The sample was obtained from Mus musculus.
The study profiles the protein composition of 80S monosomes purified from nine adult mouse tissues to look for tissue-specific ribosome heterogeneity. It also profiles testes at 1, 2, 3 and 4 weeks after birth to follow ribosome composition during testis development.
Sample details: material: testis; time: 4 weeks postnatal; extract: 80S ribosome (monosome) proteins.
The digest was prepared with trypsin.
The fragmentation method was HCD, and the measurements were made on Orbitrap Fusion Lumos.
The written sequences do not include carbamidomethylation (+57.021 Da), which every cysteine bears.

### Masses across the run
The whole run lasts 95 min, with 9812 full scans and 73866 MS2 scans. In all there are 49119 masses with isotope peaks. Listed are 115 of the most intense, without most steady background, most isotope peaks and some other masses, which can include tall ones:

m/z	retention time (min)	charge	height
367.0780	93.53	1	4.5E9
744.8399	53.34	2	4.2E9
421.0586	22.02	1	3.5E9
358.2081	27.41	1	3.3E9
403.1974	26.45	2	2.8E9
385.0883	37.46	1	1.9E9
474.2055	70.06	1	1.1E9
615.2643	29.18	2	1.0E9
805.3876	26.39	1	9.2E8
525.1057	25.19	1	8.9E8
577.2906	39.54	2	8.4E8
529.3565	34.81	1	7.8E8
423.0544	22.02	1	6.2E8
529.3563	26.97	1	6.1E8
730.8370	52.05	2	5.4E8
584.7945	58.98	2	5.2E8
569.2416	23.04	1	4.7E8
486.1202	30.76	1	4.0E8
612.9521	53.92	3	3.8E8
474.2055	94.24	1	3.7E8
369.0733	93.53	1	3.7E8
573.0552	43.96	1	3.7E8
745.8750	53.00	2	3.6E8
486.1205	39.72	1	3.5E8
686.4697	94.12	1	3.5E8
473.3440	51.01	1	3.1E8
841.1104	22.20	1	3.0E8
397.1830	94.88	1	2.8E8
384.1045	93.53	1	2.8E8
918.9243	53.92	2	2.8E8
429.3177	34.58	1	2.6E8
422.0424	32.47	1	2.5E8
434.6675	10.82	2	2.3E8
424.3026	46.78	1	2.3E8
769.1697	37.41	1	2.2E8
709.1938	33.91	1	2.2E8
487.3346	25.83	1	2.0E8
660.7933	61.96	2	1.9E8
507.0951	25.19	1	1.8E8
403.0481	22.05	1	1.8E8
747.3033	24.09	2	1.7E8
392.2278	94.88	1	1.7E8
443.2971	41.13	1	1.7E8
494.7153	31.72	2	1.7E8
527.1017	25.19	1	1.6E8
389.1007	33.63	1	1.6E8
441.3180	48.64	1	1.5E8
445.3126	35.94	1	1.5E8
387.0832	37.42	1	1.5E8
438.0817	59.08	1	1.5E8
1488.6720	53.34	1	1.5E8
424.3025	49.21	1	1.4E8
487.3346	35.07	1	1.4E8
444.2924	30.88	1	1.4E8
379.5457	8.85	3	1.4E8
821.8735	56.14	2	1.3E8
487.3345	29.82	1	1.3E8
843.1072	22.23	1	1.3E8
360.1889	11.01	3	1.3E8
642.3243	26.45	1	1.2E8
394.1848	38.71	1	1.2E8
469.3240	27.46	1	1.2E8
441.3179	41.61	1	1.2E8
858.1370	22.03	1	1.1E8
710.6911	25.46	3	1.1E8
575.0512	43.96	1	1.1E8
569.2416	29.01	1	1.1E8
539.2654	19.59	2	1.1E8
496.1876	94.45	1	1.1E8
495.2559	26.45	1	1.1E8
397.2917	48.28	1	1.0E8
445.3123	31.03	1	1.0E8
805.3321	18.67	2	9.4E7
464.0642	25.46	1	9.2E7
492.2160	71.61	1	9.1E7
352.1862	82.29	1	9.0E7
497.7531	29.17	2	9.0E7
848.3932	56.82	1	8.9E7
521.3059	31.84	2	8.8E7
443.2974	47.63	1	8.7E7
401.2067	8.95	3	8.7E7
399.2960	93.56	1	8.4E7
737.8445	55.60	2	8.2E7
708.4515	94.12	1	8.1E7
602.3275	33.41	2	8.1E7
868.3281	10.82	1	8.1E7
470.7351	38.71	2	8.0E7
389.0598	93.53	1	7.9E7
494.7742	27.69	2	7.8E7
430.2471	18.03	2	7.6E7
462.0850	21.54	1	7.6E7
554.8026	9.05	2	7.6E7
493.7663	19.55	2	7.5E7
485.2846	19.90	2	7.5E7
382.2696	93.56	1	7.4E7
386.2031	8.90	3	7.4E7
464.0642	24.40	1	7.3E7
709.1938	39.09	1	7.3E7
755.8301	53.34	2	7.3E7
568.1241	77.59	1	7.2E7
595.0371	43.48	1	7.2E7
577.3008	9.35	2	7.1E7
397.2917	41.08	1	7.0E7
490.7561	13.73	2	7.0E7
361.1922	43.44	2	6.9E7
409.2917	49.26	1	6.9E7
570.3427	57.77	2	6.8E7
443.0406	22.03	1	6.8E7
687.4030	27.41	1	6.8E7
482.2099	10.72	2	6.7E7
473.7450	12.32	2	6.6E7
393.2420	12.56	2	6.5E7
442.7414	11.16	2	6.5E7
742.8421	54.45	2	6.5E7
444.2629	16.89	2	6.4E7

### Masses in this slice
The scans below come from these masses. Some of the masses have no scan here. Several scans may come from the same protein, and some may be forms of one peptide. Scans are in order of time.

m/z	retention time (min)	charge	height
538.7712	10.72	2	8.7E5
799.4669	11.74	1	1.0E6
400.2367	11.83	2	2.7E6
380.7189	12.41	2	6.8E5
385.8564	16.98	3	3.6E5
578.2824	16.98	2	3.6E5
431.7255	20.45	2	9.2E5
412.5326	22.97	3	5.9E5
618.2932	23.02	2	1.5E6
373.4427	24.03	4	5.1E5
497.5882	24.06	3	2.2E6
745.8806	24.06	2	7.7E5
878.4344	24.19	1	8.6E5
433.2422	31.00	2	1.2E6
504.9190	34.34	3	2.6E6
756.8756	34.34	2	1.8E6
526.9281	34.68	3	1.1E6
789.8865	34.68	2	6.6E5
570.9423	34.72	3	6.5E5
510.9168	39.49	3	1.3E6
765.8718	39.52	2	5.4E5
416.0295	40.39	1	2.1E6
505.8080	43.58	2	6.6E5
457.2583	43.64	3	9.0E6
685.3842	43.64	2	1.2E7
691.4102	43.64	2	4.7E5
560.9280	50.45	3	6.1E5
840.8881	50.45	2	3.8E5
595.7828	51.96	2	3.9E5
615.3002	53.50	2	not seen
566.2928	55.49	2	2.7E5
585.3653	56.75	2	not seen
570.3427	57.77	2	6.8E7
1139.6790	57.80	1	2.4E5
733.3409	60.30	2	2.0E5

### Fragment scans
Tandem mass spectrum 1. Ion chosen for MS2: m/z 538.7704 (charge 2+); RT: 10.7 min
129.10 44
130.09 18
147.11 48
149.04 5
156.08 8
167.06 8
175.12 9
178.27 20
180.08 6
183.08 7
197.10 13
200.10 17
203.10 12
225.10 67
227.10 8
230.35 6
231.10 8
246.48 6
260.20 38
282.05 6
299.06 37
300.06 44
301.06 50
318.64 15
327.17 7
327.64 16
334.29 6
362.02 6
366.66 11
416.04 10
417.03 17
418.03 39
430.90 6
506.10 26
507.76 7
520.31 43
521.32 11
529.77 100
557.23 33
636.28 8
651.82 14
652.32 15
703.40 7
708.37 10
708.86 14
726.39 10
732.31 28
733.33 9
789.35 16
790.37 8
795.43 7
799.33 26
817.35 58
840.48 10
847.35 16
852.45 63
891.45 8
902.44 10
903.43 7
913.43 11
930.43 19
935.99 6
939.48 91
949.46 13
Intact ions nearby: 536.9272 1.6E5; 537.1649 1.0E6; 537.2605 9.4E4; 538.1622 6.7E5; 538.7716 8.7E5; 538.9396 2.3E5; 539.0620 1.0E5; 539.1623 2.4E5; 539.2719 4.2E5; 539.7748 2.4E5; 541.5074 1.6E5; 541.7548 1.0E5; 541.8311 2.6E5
Fragment matches: 129.10 = y1-H2O, 130.09 = y1-NH3, 147.11 = y1, 197.10 = a2, 225.10 = b2, 260.20 = y2, 318.64 = b7-H2O++, 327.64 = b7++, 520.31 = y4, 529.77 = p-H2O++, 557.23 = b6, 636.28 = b7-H2O, 789.35 = a8, 795.43 = y7, 799.33 = b8-H2O, 817.35 = b8, 852.45 = y8, 930.43 = b9, 939.48 = y9
Top hit: HSGSTSPYLK [99%]

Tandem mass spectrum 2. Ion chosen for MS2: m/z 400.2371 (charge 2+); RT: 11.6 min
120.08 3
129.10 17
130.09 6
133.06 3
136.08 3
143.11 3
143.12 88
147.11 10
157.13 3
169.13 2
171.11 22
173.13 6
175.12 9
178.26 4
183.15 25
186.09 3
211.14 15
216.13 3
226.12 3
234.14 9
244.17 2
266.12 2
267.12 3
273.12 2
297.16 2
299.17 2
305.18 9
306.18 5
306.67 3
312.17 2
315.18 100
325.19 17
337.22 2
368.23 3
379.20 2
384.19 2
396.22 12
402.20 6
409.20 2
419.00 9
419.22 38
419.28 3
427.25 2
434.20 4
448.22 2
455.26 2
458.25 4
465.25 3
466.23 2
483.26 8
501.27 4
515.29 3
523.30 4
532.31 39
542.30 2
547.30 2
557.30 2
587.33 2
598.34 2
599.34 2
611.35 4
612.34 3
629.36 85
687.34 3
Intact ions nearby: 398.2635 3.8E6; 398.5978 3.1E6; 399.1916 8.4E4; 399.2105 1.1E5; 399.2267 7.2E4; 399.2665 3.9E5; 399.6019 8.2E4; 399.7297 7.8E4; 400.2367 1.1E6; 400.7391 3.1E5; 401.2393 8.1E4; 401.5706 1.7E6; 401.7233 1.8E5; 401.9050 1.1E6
Fragment matches: 129.10 = y1-H2O, 130.09 = y1-NH3, 143.12 = a2, 147.11 = y1, 171.11 = b2, 183.15 = internal-PL-CO, 186.09 = internal-NA, 211.14 = internal-PL, 216.13 = y2-H2O, 234.14 = y2, 273.12 = internal-NAS, 299.17 = internal-LNA, 305.18 = y3, 306.18 = y6-H2O++, 306.67 = y6-NH3++, 315.18 = y6++, 325.19 = internal-PLN, 396.22 = internal-PLNA, 402.20 = y4-NH3, 419.22 = y4, 483.26 = internal-PLNAS, 532.31 = y5, 611.35 = y6-H2O, 612.34 = y6-NH3, 629.36 = y6
Top hit: AVPLNASK [99%]

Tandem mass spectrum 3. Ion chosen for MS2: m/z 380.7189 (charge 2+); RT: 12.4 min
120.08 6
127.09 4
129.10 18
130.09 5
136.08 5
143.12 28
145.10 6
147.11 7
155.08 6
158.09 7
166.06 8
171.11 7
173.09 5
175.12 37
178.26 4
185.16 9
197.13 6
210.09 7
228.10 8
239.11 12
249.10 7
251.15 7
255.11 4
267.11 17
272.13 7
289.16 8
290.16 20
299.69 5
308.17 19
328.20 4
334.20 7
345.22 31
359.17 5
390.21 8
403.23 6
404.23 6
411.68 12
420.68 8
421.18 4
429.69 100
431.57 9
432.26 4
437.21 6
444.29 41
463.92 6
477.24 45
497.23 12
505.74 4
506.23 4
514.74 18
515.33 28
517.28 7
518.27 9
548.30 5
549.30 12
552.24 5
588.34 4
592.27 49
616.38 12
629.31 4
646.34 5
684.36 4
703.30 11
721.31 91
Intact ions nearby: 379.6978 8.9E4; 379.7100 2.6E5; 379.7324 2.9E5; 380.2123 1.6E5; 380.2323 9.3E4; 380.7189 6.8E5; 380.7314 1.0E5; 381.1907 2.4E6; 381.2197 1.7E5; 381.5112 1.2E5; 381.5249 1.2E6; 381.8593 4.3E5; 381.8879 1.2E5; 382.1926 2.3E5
Fragment matches: 158.09 = y1-NH3, 175.12 = y1, 228.10 = b3-H2O, 299.69 = y6-H2O++, 328.20 = y3-NH3, 345.22 = y3, 444.29 = y4, 515.33 = y5, 616.38 = y6
Top hit: GSTAVGIR [99%]

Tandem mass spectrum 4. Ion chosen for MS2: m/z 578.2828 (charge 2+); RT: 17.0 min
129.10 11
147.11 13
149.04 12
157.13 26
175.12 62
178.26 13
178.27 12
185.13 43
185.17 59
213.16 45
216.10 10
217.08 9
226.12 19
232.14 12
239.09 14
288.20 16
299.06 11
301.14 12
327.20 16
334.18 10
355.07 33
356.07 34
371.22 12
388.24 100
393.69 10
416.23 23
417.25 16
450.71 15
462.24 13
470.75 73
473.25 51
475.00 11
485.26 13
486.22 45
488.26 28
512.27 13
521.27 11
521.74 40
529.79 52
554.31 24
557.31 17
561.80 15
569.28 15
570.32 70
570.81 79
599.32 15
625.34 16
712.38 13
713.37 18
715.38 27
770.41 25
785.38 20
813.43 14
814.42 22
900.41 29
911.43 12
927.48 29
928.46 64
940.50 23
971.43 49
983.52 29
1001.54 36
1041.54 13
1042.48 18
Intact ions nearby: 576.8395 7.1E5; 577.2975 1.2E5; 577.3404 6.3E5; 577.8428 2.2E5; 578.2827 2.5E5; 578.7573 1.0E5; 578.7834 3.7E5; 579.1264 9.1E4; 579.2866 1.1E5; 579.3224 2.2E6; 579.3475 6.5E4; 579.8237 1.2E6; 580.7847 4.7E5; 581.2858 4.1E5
Fragment matches: 157.13 = a2, 175.12 = y1, 185.13 = b2, 288.20 = y2, 417.25 = y3, 450.71 = y7++, 486.22 = y8++, 521.74 = y9++, 554.31 = y4, 569.28 = p-H2O++, 625.34 = y5, 785.38 = y6, 900.41 = y7, 971.43 = y8, 1042.48 = y9
Top hit: LAADCAHELR [99%]

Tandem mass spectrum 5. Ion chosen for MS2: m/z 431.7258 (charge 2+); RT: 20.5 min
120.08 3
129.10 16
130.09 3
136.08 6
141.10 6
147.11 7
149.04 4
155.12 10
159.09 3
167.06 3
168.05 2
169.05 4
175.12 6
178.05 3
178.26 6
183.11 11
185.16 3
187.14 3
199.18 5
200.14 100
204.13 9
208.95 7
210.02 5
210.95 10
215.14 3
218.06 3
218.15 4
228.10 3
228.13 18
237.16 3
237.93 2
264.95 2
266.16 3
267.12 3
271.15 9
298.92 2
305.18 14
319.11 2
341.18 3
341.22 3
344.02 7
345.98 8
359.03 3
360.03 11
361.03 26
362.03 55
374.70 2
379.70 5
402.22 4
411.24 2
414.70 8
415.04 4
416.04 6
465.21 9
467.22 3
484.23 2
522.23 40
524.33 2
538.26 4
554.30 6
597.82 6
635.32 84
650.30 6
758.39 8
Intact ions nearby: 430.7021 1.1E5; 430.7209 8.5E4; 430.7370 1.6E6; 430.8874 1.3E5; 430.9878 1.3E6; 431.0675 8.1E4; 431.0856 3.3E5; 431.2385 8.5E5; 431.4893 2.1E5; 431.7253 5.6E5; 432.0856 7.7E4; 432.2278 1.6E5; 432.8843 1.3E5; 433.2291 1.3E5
Fragment matches: 129.10 = y1-H2O, 130.09 = y1-NH3, 147.11 = y1, 200.14 = a2, 204.13 = y2, 218.06 = internal-GC, 228.13 = b2, 305.18 = y3, 319.11 = internal-GCT, 341.22 = b3, 374.70 = y7++, 465.21 = y4, 522.23 = y5, 635.32 = y6
Top hit: NILGCTGK [99%]

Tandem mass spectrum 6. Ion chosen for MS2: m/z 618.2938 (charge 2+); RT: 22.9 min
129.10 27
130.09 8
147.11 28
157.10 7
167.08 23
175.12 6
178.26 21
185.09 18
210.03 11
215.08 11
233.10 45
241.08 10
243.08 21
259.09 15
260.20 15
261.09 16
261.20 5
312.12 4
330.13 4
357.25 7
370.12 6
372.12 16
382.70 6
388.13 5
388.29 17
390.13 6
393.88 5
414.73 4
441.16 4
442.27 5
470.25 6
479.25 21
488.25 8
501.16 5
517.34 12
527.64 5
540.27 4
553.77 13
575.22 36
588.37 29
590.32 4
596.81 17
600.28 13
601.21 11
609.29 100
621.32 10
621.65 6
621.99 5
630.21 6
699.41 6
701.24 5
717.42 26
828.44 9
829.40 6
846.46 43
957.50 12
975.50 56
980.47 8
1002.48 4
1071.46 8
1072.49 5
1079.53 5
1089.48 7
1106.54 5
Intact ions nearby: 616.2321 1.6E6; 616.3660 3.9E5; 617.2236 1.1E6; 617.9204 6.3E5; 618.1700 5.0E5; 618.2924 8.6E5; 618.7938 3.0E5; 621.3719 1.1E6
Fragment matches: 129.10 = y1-H2O, 130.09 = y1-NH3, 147.11 = y1, 233.10 = a2, 241.08 = internal-EE-H2O, 243.08 = b2-H2O, 259.09 = internal-EE, 260.20 = y2, 261.09 = b2, 312.12 = internal-EEA-H2O, 330.13 = internal-EEA, 370.12 = internal-EEE-H2O, 372.12 = b3-H2O, 388.13 = internal-EEE, 388.29 = y3, 390.13 = b3, 414.73 = y7-H2O++, 479.25 = y8-H2O++, 488.25 = y8++, 501.16 = b4-H2O, 517.34 = y4, 553.77 = y9++, 588.37 = y5, 609.29 = p-H2O++, 630.21 = b5-H2O, 699.41 = y6-H2O, 701.24 = b6-H2O, 717.42 = y6, 828.44 = y7-H2O, 846.46 = y7, 957.50 = y8-H2O, 975.50 = y8, 1071.46 = b9-H2O, 1089.48 = b9, 1106.54 = y9
Top hit: EMEEEAEKLK [99%]

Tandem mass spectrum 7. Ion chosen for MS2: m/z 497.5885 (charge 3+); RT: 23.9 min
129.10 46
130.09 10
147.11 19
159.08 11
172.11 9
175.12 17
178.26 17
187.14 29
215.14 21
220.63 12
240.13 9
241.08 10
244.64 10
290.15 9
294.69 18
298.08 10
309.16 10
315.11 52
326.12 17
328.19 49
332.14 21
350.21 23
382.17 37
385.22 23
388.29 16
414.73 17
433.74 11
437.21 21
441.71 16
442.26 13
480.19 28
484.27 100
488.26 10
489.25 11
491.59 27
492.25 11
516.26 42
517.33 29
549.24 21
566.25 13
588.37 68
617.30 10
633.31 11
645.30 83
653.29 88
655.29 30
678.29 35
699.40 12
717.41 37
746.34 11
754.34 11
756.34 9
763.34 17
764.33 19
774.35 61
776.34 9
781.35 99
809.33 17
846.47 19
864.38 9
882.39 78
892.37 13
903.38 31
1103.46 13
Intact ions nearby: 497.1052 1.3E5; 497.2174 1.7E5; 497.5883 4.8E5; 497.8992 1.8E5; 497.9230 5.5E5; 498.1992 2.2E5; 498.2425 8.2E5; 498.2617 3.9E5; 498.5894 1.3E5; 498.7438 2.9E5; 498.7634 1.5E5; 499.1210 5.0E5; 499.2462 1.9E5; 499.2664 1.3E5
Compared with scan 6, the neutral mass is about 255.17 Da heavier. Shared peaks include scan 6's y1, y3, y4, y5 and y6. Moved by the same mass: scan 6's b2 to 516.26 (b4 here), b3 to 645.30 (b5 here).
Fragment matches: 129.10 = y1-H2O, 130.09 = y1-NH3, 147.11 = y1, 294.69 = y5++, 350.21 = y6-H2O++, 385.22 = b3, 388.29 = y3, 414.73 = y7-H2O++, 442.26 = internal-AEKL, 491.59 = p-H2O+++, 516.26 = b4, 517.33 = y4, 588.37 = y5, 617.30 = a5, 645.30 = b5, 699.40 = y6-H2O, 717.41 = y6, 756.34 = b6-H2O, 774.35 = b6, 903.38 = b7, 1103.46 = b9
Top hit: VREMEEEAEKLK [99%]

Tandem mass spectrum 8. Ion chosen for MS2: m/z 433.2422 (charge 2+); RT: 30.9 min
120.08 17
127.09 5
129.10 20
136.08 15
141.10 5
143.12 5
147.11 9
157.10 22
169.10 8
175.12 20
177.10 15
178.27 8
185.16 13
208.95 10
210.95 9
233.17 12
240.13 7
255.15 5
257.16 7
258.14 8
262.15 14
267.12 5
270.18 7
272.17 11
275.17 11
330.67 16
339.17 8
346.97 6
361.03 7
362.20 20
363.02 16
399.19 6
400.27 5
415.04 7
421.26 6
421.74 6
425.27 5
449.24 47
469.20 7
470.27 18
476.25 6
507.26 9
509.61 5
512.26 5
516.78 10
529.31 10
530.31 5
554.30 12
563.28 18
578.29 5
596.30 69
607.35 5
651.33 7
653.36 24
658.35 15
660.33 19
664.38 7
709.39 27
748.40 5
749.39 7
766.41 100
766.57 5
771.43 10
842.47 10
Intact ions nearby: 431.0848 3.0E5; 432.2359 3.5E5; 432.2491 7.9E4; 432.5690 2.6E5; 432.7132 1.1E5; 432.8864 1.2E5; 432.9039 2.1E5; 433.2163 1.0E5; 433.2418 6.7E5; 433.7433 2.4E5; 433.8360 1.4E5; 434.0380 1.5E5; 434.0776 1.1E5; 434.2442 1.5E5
Fragment matches: 120.08 = imm F, 129.10 = a2, 147.11 = y1, 157.10 = b2, 257.16 = y2-H2O, 258.14 = y2-NH3, 270.18 = b3, 275.17 = y2, 362.20 = y3, 449.24 = y4, 578.29 = y5-H2O, 596.30 = y5, 709.39 = y6, 748.40 = y7-H2O, 766.41 = y7
Top hit: VGLFSSQK [99%]

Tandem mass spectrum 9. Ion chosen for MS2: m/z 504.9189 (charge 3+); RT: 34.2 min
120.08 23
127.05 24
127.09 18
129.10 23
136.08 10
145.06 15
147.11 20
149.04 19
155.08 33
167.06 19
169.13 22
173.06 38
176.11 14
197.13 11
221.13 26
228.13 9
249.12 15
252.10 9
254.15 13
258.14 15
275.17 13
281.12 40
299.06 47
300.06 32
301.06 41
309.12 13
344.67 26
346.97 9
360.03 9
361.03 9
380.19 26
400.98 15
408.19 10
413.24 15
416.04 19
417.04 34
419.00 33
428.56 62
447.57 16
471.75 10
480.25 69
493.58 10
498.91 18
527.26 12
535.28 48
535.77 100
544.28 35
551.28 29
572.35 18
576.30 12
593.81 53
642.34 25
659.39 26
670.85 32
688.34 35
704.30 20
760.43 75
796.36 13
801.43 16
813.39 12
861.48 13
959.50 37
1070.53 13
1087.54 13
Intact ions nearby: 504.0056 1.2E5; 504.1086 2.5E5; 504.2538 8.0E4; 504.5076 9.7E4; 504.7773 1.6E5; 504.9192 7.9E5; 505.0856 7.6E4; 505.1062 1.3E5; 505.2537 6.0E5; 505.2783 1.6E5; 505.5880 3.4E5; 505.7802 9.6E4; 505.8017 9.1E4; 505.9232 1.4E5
Fragment matches: 120.08 = imm F, 127.09 = internal-GP-CO, 129.10 = y1-H2O, 145.06 = a2, 147.11 = y1, 155.08 = internal-GP, 169.13 = internal-PV-CO, 173.06 = b2, 197.13 = internal-PV, 228.13 = internal-VQ, 254.15 = internal-GPV, 258.14 = y2-NH3, 275.17 = y2, 309.12 = b4-H2O, 344.67 = y5++, 408.19 = b5-H2O, 428.56 = y11+++, 447.57 = y12+++, 480.25 = y8++, 498.91 = p-H2O+++, 527.26 = internal-IHFE, 535.28 = y9-H2O++, 535.77 = y9-NH3++, 544.28 = y9++, 551.28 = y4, 593.81 = y10++, 642.34 = y11++, 670.85 = y12++, 688.34 = y5, 801.43 = y6, 959.50 = y8, 1070.53 = y9-NH3, 1087.54 = y9
Top hit: GDGPVQGTIHFEQK [99%]

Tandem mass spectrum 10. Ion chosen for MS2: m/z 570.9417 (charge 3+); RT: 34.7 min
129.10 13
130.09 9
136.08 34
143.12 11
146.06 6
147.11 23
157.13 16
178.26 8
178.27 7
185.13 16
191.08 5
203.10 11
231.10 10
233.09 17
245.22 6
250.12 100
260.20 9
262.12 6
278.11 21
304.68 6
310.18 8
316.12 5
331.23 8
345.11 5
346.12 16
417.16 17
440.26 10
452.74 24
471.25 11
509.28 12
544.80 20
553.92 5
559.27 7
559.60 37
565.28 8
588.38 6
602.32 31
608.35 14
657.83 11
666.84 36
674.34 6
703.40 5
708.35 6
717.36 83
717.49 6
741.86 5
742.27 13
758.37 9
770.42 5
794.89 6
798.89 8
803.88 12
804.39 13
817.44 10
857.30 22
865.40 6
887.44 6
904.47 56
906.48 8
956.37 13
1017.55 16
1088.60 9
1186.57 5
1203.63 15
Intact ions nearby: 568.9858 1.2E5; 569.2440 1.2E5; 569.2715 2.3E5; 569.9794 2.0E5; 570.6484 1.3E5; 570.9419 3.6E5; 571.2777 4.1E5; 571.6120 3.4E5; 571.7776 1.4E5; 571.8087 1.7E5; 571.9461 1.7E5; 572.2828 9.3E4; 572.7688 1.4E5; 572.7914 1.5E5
Fragment matches: 129.10 = y1-H2O, 130.09 = y1-NH3, 136.08 = imm Y, 147.11 = y1, 157.13 = internal-AI-CO, 185.13 = internal-AI, 203.10 = internal-TE-CO, 231.10 = internal-TE, 250.12 = a2, 260.20 = y2, 278.11 = b2, 316.12 = internal-EDA, 331.23 = y3, 346.12 = internal-TED, 417.16 = internal-TEDA, 452.74 = y8++, 509.28 = y9++, 544.80 = y10++, 565.28 = p-NH3+++, 588.38 = y5, 602.32 = y11++, 657.83 = y12-H2O++, 666.84 = y12++, 703.40 = y6, 708.35 = y13-H2O++, 717.36 = y13++, 798.89 = y14++, 817.44 = y7, 887.44 = y8-NH3, 904.47 = y8, 1017.55 = y9, 1088.60 = y10, 1203.63 = y11
Top hit: NYTEDAISNDKEAIK [99%]

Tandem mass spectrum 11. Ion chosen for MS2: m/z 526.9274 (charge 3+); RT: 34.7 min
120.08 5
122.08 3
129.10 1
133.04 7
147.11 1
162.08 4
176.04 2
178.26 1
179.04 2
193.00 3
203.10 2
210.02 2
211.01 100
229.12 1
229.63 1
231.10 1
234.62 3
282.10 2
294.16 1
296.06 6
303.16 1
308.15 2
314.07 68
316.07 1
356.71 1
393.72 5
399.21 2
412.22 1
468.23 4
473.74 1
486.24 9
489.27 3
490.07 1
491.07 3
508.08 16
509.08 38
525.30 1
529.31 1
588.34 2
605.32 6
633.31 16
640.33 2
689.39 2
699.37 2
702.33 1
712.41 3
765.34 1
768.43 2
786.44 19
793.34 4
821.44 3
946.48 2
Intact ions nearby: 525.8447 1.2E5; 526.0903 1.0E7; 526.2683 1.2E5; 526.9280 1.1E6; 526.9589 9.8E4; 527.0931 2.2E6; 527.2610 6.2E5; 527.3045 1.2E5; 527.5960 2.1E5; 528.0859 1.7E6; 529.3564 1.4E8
Fragment matches: 120.08 = imm F, 129.10 = y1-H2O, 133.04 = imm C(cam), 147.11 = y1, 234.62 = b4-H2O++, 308.15 = b5-H2O++, 393.72 = y7++, 399.21 = b3, 412.22 = internal-PTVN, 468.23 = b4-H2O, 473.74 = y8++, 486.24 = b4, 489.27 = y4, 525.30 = internal-PTVNL, 588.34 = y5, 605.32 = a5, 633.31 = b5, 640.33 = internal-PTVNLD, 689.39 = y6, 765.34 = a6, 768.43 = y7-H2O, 786.44 = y7, 793.34 = b6, 946.48 = y8
Top hit: RNQSFCPTVNLDK [99%]

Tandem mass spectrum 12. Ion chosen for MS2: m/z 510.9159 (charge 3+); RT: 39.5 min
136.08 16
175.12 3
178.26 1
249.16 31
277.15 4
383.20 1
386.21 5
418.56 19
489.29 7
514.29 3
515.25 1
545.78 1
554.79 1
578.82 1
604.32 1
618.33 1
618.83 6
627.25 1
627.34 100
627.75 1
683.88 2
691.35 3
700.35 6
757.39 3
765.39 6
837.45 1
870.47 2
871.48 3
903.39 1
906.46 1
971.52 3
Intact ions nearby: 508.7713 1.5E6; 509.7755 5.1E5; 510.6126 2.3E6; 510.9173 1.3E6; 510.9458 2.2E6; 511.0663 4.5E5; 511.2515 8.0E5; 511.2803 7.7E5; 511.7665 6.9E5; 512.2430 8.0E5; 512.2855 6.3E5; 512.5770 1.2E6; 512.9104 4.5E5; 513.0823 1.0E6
Fragment matches: 136.08 = imm Y, 175.12 = y1, 386.21 = y3, 515.25 = y4, 545.78 = y9-H2O++, 554.79 = y9++, 691.35 = y12-H2O++, 700.35 = y12++, 757.39 = y6, 870.47 = y7, 903.39 = b8, 971.52 = y8
Top hit: MGAYHTIELEPNR [99%]

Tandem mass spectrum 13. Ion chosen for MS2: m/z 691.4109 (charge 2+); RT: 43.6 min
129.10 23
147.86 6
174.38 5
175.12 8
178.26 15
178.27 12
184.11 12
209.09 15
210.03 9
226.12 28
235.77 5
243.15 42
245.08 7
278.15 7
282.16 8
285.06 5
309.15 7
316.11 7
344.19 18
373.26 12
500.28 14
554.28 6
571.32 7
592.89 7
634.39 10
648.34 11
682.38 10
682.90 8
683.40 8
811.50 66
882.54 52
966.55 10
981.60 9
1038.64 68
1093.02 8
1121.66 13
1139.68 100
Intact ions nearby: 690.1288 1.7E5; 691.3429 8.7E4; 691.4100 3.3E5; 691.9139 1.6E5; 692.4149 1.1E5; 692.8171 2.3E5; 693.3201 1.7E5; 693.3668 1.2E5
Fragment matches: 175.12 = y1, 226.12 = b2-NH3, 243.15 = b2, 344.19 = b3, 373.26 = y3, 500.28 = b5, 571.32 = b6, 634.39 = y12++, 682.90 = p-NH3++, 683.40 = p-NH3++ iso1, 811.50 = y7, 882.54 = y8, 1038.64 = y10, 1121.66 = y11-H2O, 1139.68 = y11
Top hit: NKTGVAPIIDVVR [99%]

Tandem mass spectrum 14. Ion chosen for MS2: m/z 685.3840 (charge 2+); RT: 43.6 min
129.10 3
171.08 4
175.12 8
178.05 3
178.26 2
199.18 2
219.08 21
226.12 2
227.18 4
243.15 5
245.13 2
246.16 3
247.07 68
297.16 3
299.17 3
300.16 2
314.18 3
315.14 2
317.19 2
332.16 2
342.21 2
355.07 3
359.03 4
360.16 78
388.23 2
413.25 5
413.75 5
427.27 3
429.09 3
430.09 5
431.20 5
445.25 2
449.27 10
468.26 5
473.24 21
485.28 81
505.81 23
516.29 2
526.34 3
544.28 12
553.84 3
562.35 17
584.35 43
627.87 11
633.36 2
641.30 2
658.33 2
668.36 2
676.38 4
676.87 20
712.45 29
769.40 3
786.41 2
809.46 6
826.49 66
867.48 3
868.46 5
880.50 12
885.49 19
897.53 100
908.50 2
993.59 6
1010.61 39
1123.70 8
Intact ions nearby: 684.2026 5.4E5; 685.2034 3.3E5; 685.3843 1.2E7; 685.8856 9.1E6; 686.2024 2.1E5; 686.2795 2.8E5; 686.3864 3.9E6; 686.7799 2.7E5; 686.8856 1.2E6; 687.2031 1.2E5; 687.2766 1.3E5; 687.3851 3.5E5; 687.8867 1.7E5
Fragment matches: 175.12 = y1, 199.18 = internal-LL-CO, 219.08 = a2, 227.18 = internal-LL, 243.15 = internal-NK, 245.13 = internal-ML, 246.16 = y2, 247.07 = b2, 299.17 = internal-LAN, 314.18 = internal-ANK, 317.19 = y3, 332.16 = a3, 360.16 = b3, 388.23 = y4, 413.75 = y8++, 427.27 = internal-LANK, 445.25 = a4, 449.27 = y9++, 468.26 = y5-NH3, 473.24 = b4, 485.28 = y5, 505.81 = y10++, 516.29 = a5, 544.28 = b5, 553.84 = y11-NH3++, 562.35 = y11++, 584.35 = y6, 627.87 = y12++, 641.30 = b6-NH3, 658.33 = b6, 676.38 = p-H2O++, 676.87 = p-NH3++, 712.45 = y7, 809.46 = y8-NH3, 826.49 = y8, 867.48 = b8-H2O, 868.46 = b8-NH3, 880.50 = y9-NH3, 885.49 = b8, 897.53 = y9, 993.59 = y10-NH3, 1010.61 = y10, 1123.70 = y11
Top hit: DMLLANKVPAAAR [99%]

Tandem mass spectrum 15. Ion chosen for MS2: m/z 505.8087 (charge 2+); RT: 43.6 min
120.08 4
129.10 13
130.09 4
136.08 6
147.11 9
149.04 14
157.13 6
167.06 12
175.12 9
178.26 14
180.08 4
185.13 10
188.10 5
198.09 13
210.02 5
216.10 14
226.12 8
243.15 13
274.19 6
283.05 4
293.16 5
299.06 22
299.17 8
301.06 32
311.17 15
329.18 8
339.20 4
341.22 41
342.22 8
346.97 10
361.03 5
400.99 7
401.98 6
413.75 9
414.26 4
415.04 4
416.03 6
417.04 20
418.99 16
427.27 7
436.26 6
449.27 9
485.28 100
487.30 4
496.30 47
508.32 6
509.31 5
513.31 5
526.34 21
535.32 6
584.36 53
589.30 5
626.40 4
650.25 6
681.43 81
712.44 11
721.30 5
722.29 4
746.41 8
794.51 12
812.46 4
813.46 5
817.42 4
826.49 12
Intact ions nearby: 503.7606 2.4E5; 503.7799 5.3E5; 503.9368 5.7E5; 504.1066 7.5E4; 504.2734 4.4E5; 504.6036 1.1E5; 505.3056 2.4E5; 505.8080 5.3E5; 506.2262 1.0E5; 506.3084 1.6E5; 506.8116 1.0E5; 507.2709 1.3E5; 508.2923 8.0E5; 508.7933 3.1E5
Against scan 14, the neutral mass is about 359.15 Da lighter. Shared peaks include that scan's y1, y5, y6, y7, y8, y8++ and y9++. Moved by the same mass: that scan's b5 to 185.13 (b2 here), b6 to 299.17 (b3 here), b8 to 526.34 (b5 here).
Fragment matches: 157.13 = a2, 175.12 = y1, 185.13 = b2, 243.15 = y5++, 299.17 = b3, 311.17 = internal-PAAA, 339.20 = b7-NH3++, 342.22 = internal-NKV, 413.75 = y8++, 427.27 = b4, 449.27 = y9++, 485.28 = y5, 508.32 = b5-H2O, 509.31 = b5-NH3, 526.34 = b5, 584.36 = y6, 712.44 = y7, 826.49 = y8
Top hit: LANKVPAAAR [99%]

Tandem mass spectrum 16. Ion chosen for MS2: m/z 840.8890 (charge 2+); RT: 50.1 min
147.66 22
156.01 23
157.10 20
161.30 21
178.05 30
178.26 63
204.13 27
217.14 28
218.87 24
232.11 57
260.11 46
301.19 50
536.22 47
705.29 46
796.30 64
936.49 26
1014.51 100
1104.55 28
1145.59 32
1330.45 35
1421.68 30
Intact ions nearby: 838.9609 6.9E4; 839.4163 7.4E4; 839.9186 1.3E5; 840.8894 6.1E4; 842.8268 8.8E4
Fragment matches: 204.13 = y2, 232.11 = a2, 260.11 = b2, 536.22 = b4, 1014.51 = y9, 1421.68 = y12
Top hit: CVFEMPNENDKLGK [90%]

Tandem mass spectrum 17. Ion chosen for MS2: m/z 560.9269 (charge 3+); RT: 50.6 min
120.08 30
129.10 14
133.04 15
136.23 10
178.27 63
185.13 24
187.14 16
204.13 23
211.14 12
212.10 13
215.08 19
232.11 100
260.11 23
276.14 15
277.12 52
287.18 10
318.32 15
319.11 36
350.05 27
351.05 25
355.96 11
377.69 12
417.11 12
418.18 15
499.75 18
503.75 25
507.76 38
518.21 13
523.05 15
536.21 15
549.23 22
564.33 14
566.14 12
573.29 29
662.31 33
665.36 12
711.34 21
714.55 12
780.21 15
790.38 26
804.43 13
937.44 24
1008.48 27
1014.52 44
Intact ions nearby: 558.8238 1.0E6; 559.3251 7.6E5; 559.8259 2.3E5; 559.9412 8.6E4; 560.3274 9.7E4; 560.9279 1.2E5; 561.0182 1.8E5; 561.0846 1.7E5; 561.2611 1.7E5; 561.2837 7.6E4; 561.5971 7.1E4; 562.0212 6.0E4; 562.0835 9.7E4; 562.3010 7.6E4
The same neutral mass as scan 16, at another charge. Shared peaks include scan 16's b2, b4, y2 and y9.
Fragment matches: 120.08 = imm F, 129.10 = y1-H2O, 133.04 = a1, 204.13 = y2, 232.11 = a2, 260.11 = b2, 507.76 = y9++, 536.21 = b4, 573.29 = y10++, 711.34 = y12++, 1014.52 = y9
Top hit: CVFEMPNENDKLGK [90%]

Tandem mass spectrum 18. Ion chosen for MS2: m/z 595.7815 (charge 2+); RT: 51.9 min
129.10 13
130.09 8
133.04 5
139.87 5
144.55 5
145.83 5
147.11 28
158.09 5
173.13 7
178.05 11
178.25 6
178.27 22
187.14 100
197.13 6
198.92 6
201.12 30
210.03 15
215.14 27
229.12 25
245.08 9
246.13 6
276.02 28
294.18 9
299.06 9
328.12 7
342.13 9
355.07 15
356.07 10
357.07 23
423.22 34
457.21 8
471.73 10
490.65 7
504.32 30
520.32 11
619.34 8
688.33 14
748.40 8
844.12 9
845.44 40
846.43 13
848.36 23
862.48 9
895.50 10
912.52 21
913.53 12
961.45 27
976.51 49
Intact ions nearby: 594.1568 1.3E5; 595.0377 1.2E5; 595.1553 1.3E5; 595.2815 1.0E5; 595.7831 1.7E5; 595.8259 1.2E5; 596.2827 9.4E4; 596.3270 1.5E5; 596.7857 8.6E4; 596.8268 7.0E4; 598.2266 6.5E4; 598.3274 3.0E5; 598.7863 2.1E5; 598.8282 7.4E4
Fragment matches: 129.10 = y1-H2O, 130.09 = y1-NH3, 147.11 = y1, 245.08 = b2, 294.18 = y2, 328.12 = b3-H2O, 342.13 = internal-PED, 423.22 = y7++, 504.32 = y4, 619.34 = y5, 845.44 = y7
Top hit: EDTPEDPLFK [99%]

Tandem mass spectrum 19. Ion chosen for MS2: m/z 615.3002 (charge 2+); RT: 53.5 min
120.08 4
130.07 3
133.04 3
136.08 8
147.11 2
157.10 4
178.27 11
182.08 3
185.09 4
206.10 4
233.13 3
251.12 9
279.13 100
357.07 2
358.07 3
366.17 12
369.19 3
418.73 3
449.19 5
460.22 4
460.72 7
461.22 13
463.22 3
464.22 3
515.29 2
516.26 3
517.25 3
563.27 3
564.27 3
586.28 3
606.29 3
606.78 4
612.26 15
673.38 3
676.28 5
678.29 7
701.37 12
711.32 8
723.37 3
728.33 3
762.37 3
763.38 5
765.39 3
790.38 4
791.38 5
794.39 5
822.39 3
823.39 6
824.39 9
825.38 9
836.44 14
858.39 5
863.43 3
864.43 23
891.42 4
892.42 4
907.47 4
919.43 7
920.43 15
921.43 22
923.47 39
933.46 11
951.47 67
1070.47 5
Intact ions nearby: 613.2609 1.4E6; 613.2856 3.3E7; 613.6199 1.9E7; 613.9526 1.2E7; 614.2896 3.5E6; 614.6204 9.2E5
Fragment matches: 136.08 = imm Y, 157.10 = internal-SP-CO, 182.08 = y1, 185.09 = internal-SP, 279.13 = y2, 366.17 = y3, 515.29 = b5, 516.26 = b9-NH3++, 606.29 = p-H2O++, 606.78 = p-NH3++, 673.38 = a6, 701.37 = b6, 836.44 = a7, 864.43 = b7, 923.47 = a8, 933.46 = b8-H2O, 951.47 = b8
Top hit: AR[+28.0313]ATSWYSPY [85%]

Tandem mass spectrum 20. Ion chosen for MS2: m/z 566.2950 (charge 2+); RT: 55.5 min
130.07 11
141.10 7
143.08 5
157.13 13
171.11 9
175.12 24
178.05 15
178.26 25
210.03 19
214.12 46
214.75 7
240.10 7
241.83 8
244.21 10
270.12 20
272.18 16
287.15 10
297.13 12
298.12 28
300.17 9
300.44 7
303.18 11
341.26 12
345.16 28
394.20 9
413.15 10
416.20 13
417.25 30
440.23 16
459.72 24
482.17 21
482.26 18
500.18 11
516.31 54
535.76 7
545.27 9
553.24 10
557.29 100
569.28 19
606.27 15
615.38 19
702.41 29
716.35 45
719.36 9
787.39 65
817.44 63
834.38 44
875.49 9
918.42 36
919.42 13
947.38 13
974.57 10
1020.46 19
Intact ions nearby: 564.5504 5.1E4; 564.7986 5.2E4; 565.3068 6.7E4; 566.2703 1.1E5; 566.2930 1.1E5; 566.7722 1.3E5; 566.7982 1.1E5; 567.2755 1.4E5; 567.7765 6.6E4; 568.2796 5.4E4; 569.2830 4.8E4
Fragment matches: 175.12 = y1, 287.15 = a2, 297.13 = b2-H2O, 298.12 = b2-NH3, 413.15 = b3-NH3, 417.25 = y3, 500.18 = b4-NH3, 516.31 = y4, 557.29 = p-H2O++, 615.38 = y5, 702.41 = y6, 817.44 = y7
Top hit: QWDSVVLER [95%]
Another precursor seems to contribute: IWDLADTDGK, 2+, precursor 567.28. Ions: 300.17 = b2, 606.27 = y6, 719.36 = y7, 834.38 = y8, 1020.46 = y9

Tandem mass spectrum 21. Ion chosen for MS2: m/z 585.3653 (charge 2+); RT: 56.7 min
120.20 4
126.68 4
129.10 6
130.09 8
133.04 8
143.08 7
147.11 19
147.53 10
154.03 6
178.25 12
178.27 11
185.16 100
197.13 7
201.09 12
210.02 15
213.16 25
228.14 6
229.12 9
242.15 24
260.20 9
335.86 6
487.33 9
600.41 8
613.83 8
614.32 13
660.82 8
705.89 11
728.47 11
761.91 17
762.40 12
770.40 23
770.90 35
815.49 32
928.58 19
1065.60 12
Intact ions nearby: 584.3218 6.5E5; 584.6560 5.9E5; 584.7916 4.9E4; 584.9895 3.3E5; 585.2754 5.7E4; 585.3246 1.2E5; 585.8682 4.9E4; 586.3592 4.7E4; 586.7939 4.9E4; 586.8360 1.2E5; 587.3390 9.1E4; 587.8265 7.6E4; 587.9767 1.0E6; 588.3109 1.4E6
Fragment matches: 129.10 = y1-H2O, 130.09 = y1-NH3, 143.08 = b2, 147.11 = y1, 242.15 = b3, 260.20 = y2, 487.33 = y4, 600.41 = y5, 728.47 = y6, 815.49 = y7, 928.58 = y8
Top hit: AAVISQLQVLK [99%]

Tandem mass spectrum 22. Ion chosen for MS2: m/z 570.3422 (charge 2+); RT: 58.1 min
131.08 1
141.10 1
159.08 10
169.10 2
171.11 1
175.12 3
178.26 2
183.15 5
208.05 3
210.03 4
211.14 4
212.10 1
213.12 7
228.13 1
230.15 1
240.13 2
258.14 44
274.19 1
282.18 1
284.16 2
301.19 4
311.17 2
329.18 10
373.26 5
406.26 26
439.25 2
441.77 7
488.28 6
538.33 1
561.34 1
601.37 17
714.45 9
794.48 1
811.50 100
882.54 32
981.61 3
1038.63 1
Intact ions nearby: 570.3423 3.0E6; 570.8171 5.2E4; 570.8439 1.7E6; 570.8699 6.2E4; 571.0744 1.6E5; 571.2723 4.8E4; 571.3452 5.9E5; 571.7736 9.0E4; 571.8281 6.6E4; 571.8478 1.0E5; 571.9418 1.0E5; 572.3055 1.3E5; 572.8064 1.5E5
Relative to scan 13, the neutral mass is about 242.14 Da lighter. Recurring here: scan 13's y1, y3, y7, y8 and y10. Shifted by that mass: scan 13's b5 to 258.14 (b3 here), b6 to 329.18 (b4 here).
Fragment matches: 131.08 = a2, 141.10 = internal-AP-CO, 159.08 = b2, 169.10 = internal-AP, 171.11 = internal-VA, 175.12 = y1, 183.15 = internal-PI-CO, 211.14 = internal-PI, 228.13 = internal-GVA, 230.15 = a3, 240.13 = b3-H2O, 258.14 = b3, 274.19 = y2, 282.18 = internal-API, 301.19 = y5++, 311.17 = b4-H2O, 329.18 = b4, 373.26 = y3, 406.26 = y7++, 439.25 = internal-PIID, 441.77 = y8++, 488.28 = y4, 538.33 = internal-PIIDV, 561.34 = p-H2O++, 601.37 = y5, 714.45 = y6, 794.48 = y7-NH3, 811.50 = y7, 882.54 = y8, 981.61 = y9, 1038.63 = y10
Top hit: TGVAPIIDVVR [99%]

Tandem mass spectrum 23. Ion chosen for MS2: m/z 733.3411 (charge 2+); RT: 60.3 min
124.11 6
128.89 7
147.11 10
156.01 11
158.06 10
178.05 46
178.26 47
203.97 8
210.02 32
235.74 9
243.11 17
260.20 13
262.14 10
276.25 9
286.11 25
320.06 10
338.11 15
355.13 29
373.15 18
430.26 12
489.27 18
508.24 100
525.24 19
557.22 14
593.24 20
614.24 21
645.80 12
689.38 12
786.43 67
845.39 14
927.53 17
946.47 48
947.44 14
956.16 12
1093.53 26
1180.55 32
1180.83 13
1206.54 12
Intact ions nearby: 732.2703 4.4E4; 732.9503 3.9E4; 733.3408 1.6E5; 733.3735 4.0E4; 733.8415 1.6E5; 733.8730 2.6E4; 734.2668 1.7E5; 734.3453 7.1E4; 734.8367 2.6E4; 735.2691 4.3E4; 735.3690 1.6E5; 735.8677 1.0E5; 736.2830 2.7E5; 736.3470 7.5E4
Relative to scan 11, this peptide measures about 113.09 Da lighter. Shared peaks include that scan's y1, y4, y6, y7 and y8. Moved by the same mass: that scan's b3 to 286.11 (b2 here), b4 to 373.15 (b3 here).
Fragment matches: 147.11 = y1, 158.06 = b1, 262.14 = y2, 286.11 = b2, 355.13 = b3-H2O, 373.15 = b3, 489.27 = y4, 645.80 = y11-H2O++, 689.38 = y6, 786.43 = y7, 946.47 = y8, 1093.53 = y9, 1180.55 = y10
Top hit: [+43.0058]-NQSFCPTVNLDK [90%]

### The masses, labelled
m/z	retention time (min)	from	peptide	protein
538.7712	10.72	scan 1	HSGSTSPYLK	Srrm2
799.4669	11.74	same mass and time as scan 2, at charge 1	AVPLNASK	Vapa
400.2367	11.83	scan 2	AVPLNASK	Vapa
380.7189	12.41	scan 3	GSTAVGIR	Psma8
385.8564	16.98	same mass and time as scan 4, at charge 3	LAADCAHELR	Dhrs1
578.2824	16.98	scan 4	LAADCAHELR	Dhrs1
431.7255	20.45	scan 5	NILGCTGK	Hsd3b6
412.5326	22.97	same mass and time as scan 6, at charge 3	EMEEEAEKLK	Pabpn1
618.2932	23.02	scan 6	EMEEEAEKLK	Pabpn1
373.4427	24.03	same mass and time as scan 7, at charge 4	VREMEEEAEKLK	Pabpn1
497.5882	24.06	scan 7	VREMEEEAEKLK	Pabpn1
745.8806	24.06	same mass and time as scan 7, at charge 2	VREMEEEAEKLK	Pabpn1
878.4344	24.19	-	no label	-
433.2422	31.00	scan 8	VGLFSSQK	Srrm2
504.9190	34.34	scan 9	GDGPVQGTIHFEQK	Sod1
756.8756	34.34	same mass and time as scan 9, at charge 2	GDGPVQGTIHFEQK	Sod1
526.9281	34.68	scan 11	RNQSFCPTVNLDK	Rpl27a
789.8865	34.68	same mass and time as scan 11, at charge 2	RNQSFCPTVNLDK	Rpl27a
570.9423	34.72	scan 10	NYTEDAISNDKEAIK	Psma8
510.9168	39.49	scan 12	MGAYHTIELEPNR	Pelo
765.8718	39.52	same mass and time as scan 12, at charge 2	MGAYHTIELEPNR	Pelo
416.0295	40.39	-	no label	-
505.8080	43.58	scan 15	LANKVPAAAR	Rplp0
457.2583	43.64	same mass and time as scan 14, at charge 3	DMLLANKVPAAAR	Rplp0
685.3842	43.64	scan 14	DMLLANKVPAAAR	Rplp0
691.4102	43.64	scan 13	NKTGVAPIIDVVR	Rpl27a
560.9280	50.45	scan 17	CVFEMPNENDKLGK	a variant or close relative of Vapa
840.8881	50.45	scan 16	CVFEMPNENDKLGK	a variant or close relative of Vapa
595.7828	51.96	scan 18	EDTPEDPLFK	Dhrs1
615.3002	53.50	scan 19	AR[+28.0313]ATSWYSPY	Pabpn1
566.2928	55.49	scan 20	QWDSVVLER	Pelo
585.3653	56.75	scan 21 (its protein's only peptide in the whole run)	AAVISQLQVLK	Slc27a6 (rests on one peptide)
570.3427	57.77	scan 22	TGVAPIIDVVR	Rpl27a
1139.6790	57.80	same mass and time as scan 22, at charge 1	TGVAPIIDVVR	Rpl27a
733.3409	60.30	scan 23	[+43.0058]-NQSFCPTVNLDK	Rpl27a

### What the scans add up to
- Scans 1 and 8: 2 peptides of Serine/arginine repetitive matrix protein 2 (Srrm2, Q8BTI8). These scans cover residues 959-968 and 1350-1357 of its 2703 residues.
- Scans 2, 16 and 17: 2 peptides of Vesicle-associated membrane protein-associated protein A (Vapa, Q9WV55) or of its close relatives.
- Scans 3 and 10: 2 peptides of Proteasome subunit alpha type-8 (Psma8, Q9CWH6). These scans cover residues 31-38 and 177-191 of its 250 residues.
- Scans 4 and 18: 2 peptides of Dehydrogenase/reductase SDR family member 1 (Dhrs1, Q99L04). These scans cover residues 173-182 and 208-217 of its 313 residues.
- Scans 6, 7 and 19: 3 peptides of Polyadenylate-binding protein 2 (Pabpn1, Q8CCS6). These scans cover residues 122-133 and 293-302 of its 302 residues.
- Scans 11, 13, 22 and 23: 4 peptides of Large ribosomal subunit protein uL15 (Rpl27a, P14115). These scans cover residues 65-77 and 93-105 of its 148 residues.
- Scans 12 and 20: 2 peptides of Protein pelota homolog (Pelo, Q80X73). These scans cover residues 96-108 and 116-124 of its 385 residues.
- Scans 14 and 15: 2 peptides of Large ribosomal subunit protein uL10 (Rplp0, P14869). These scans cover residues 100-112 of its 317 residues.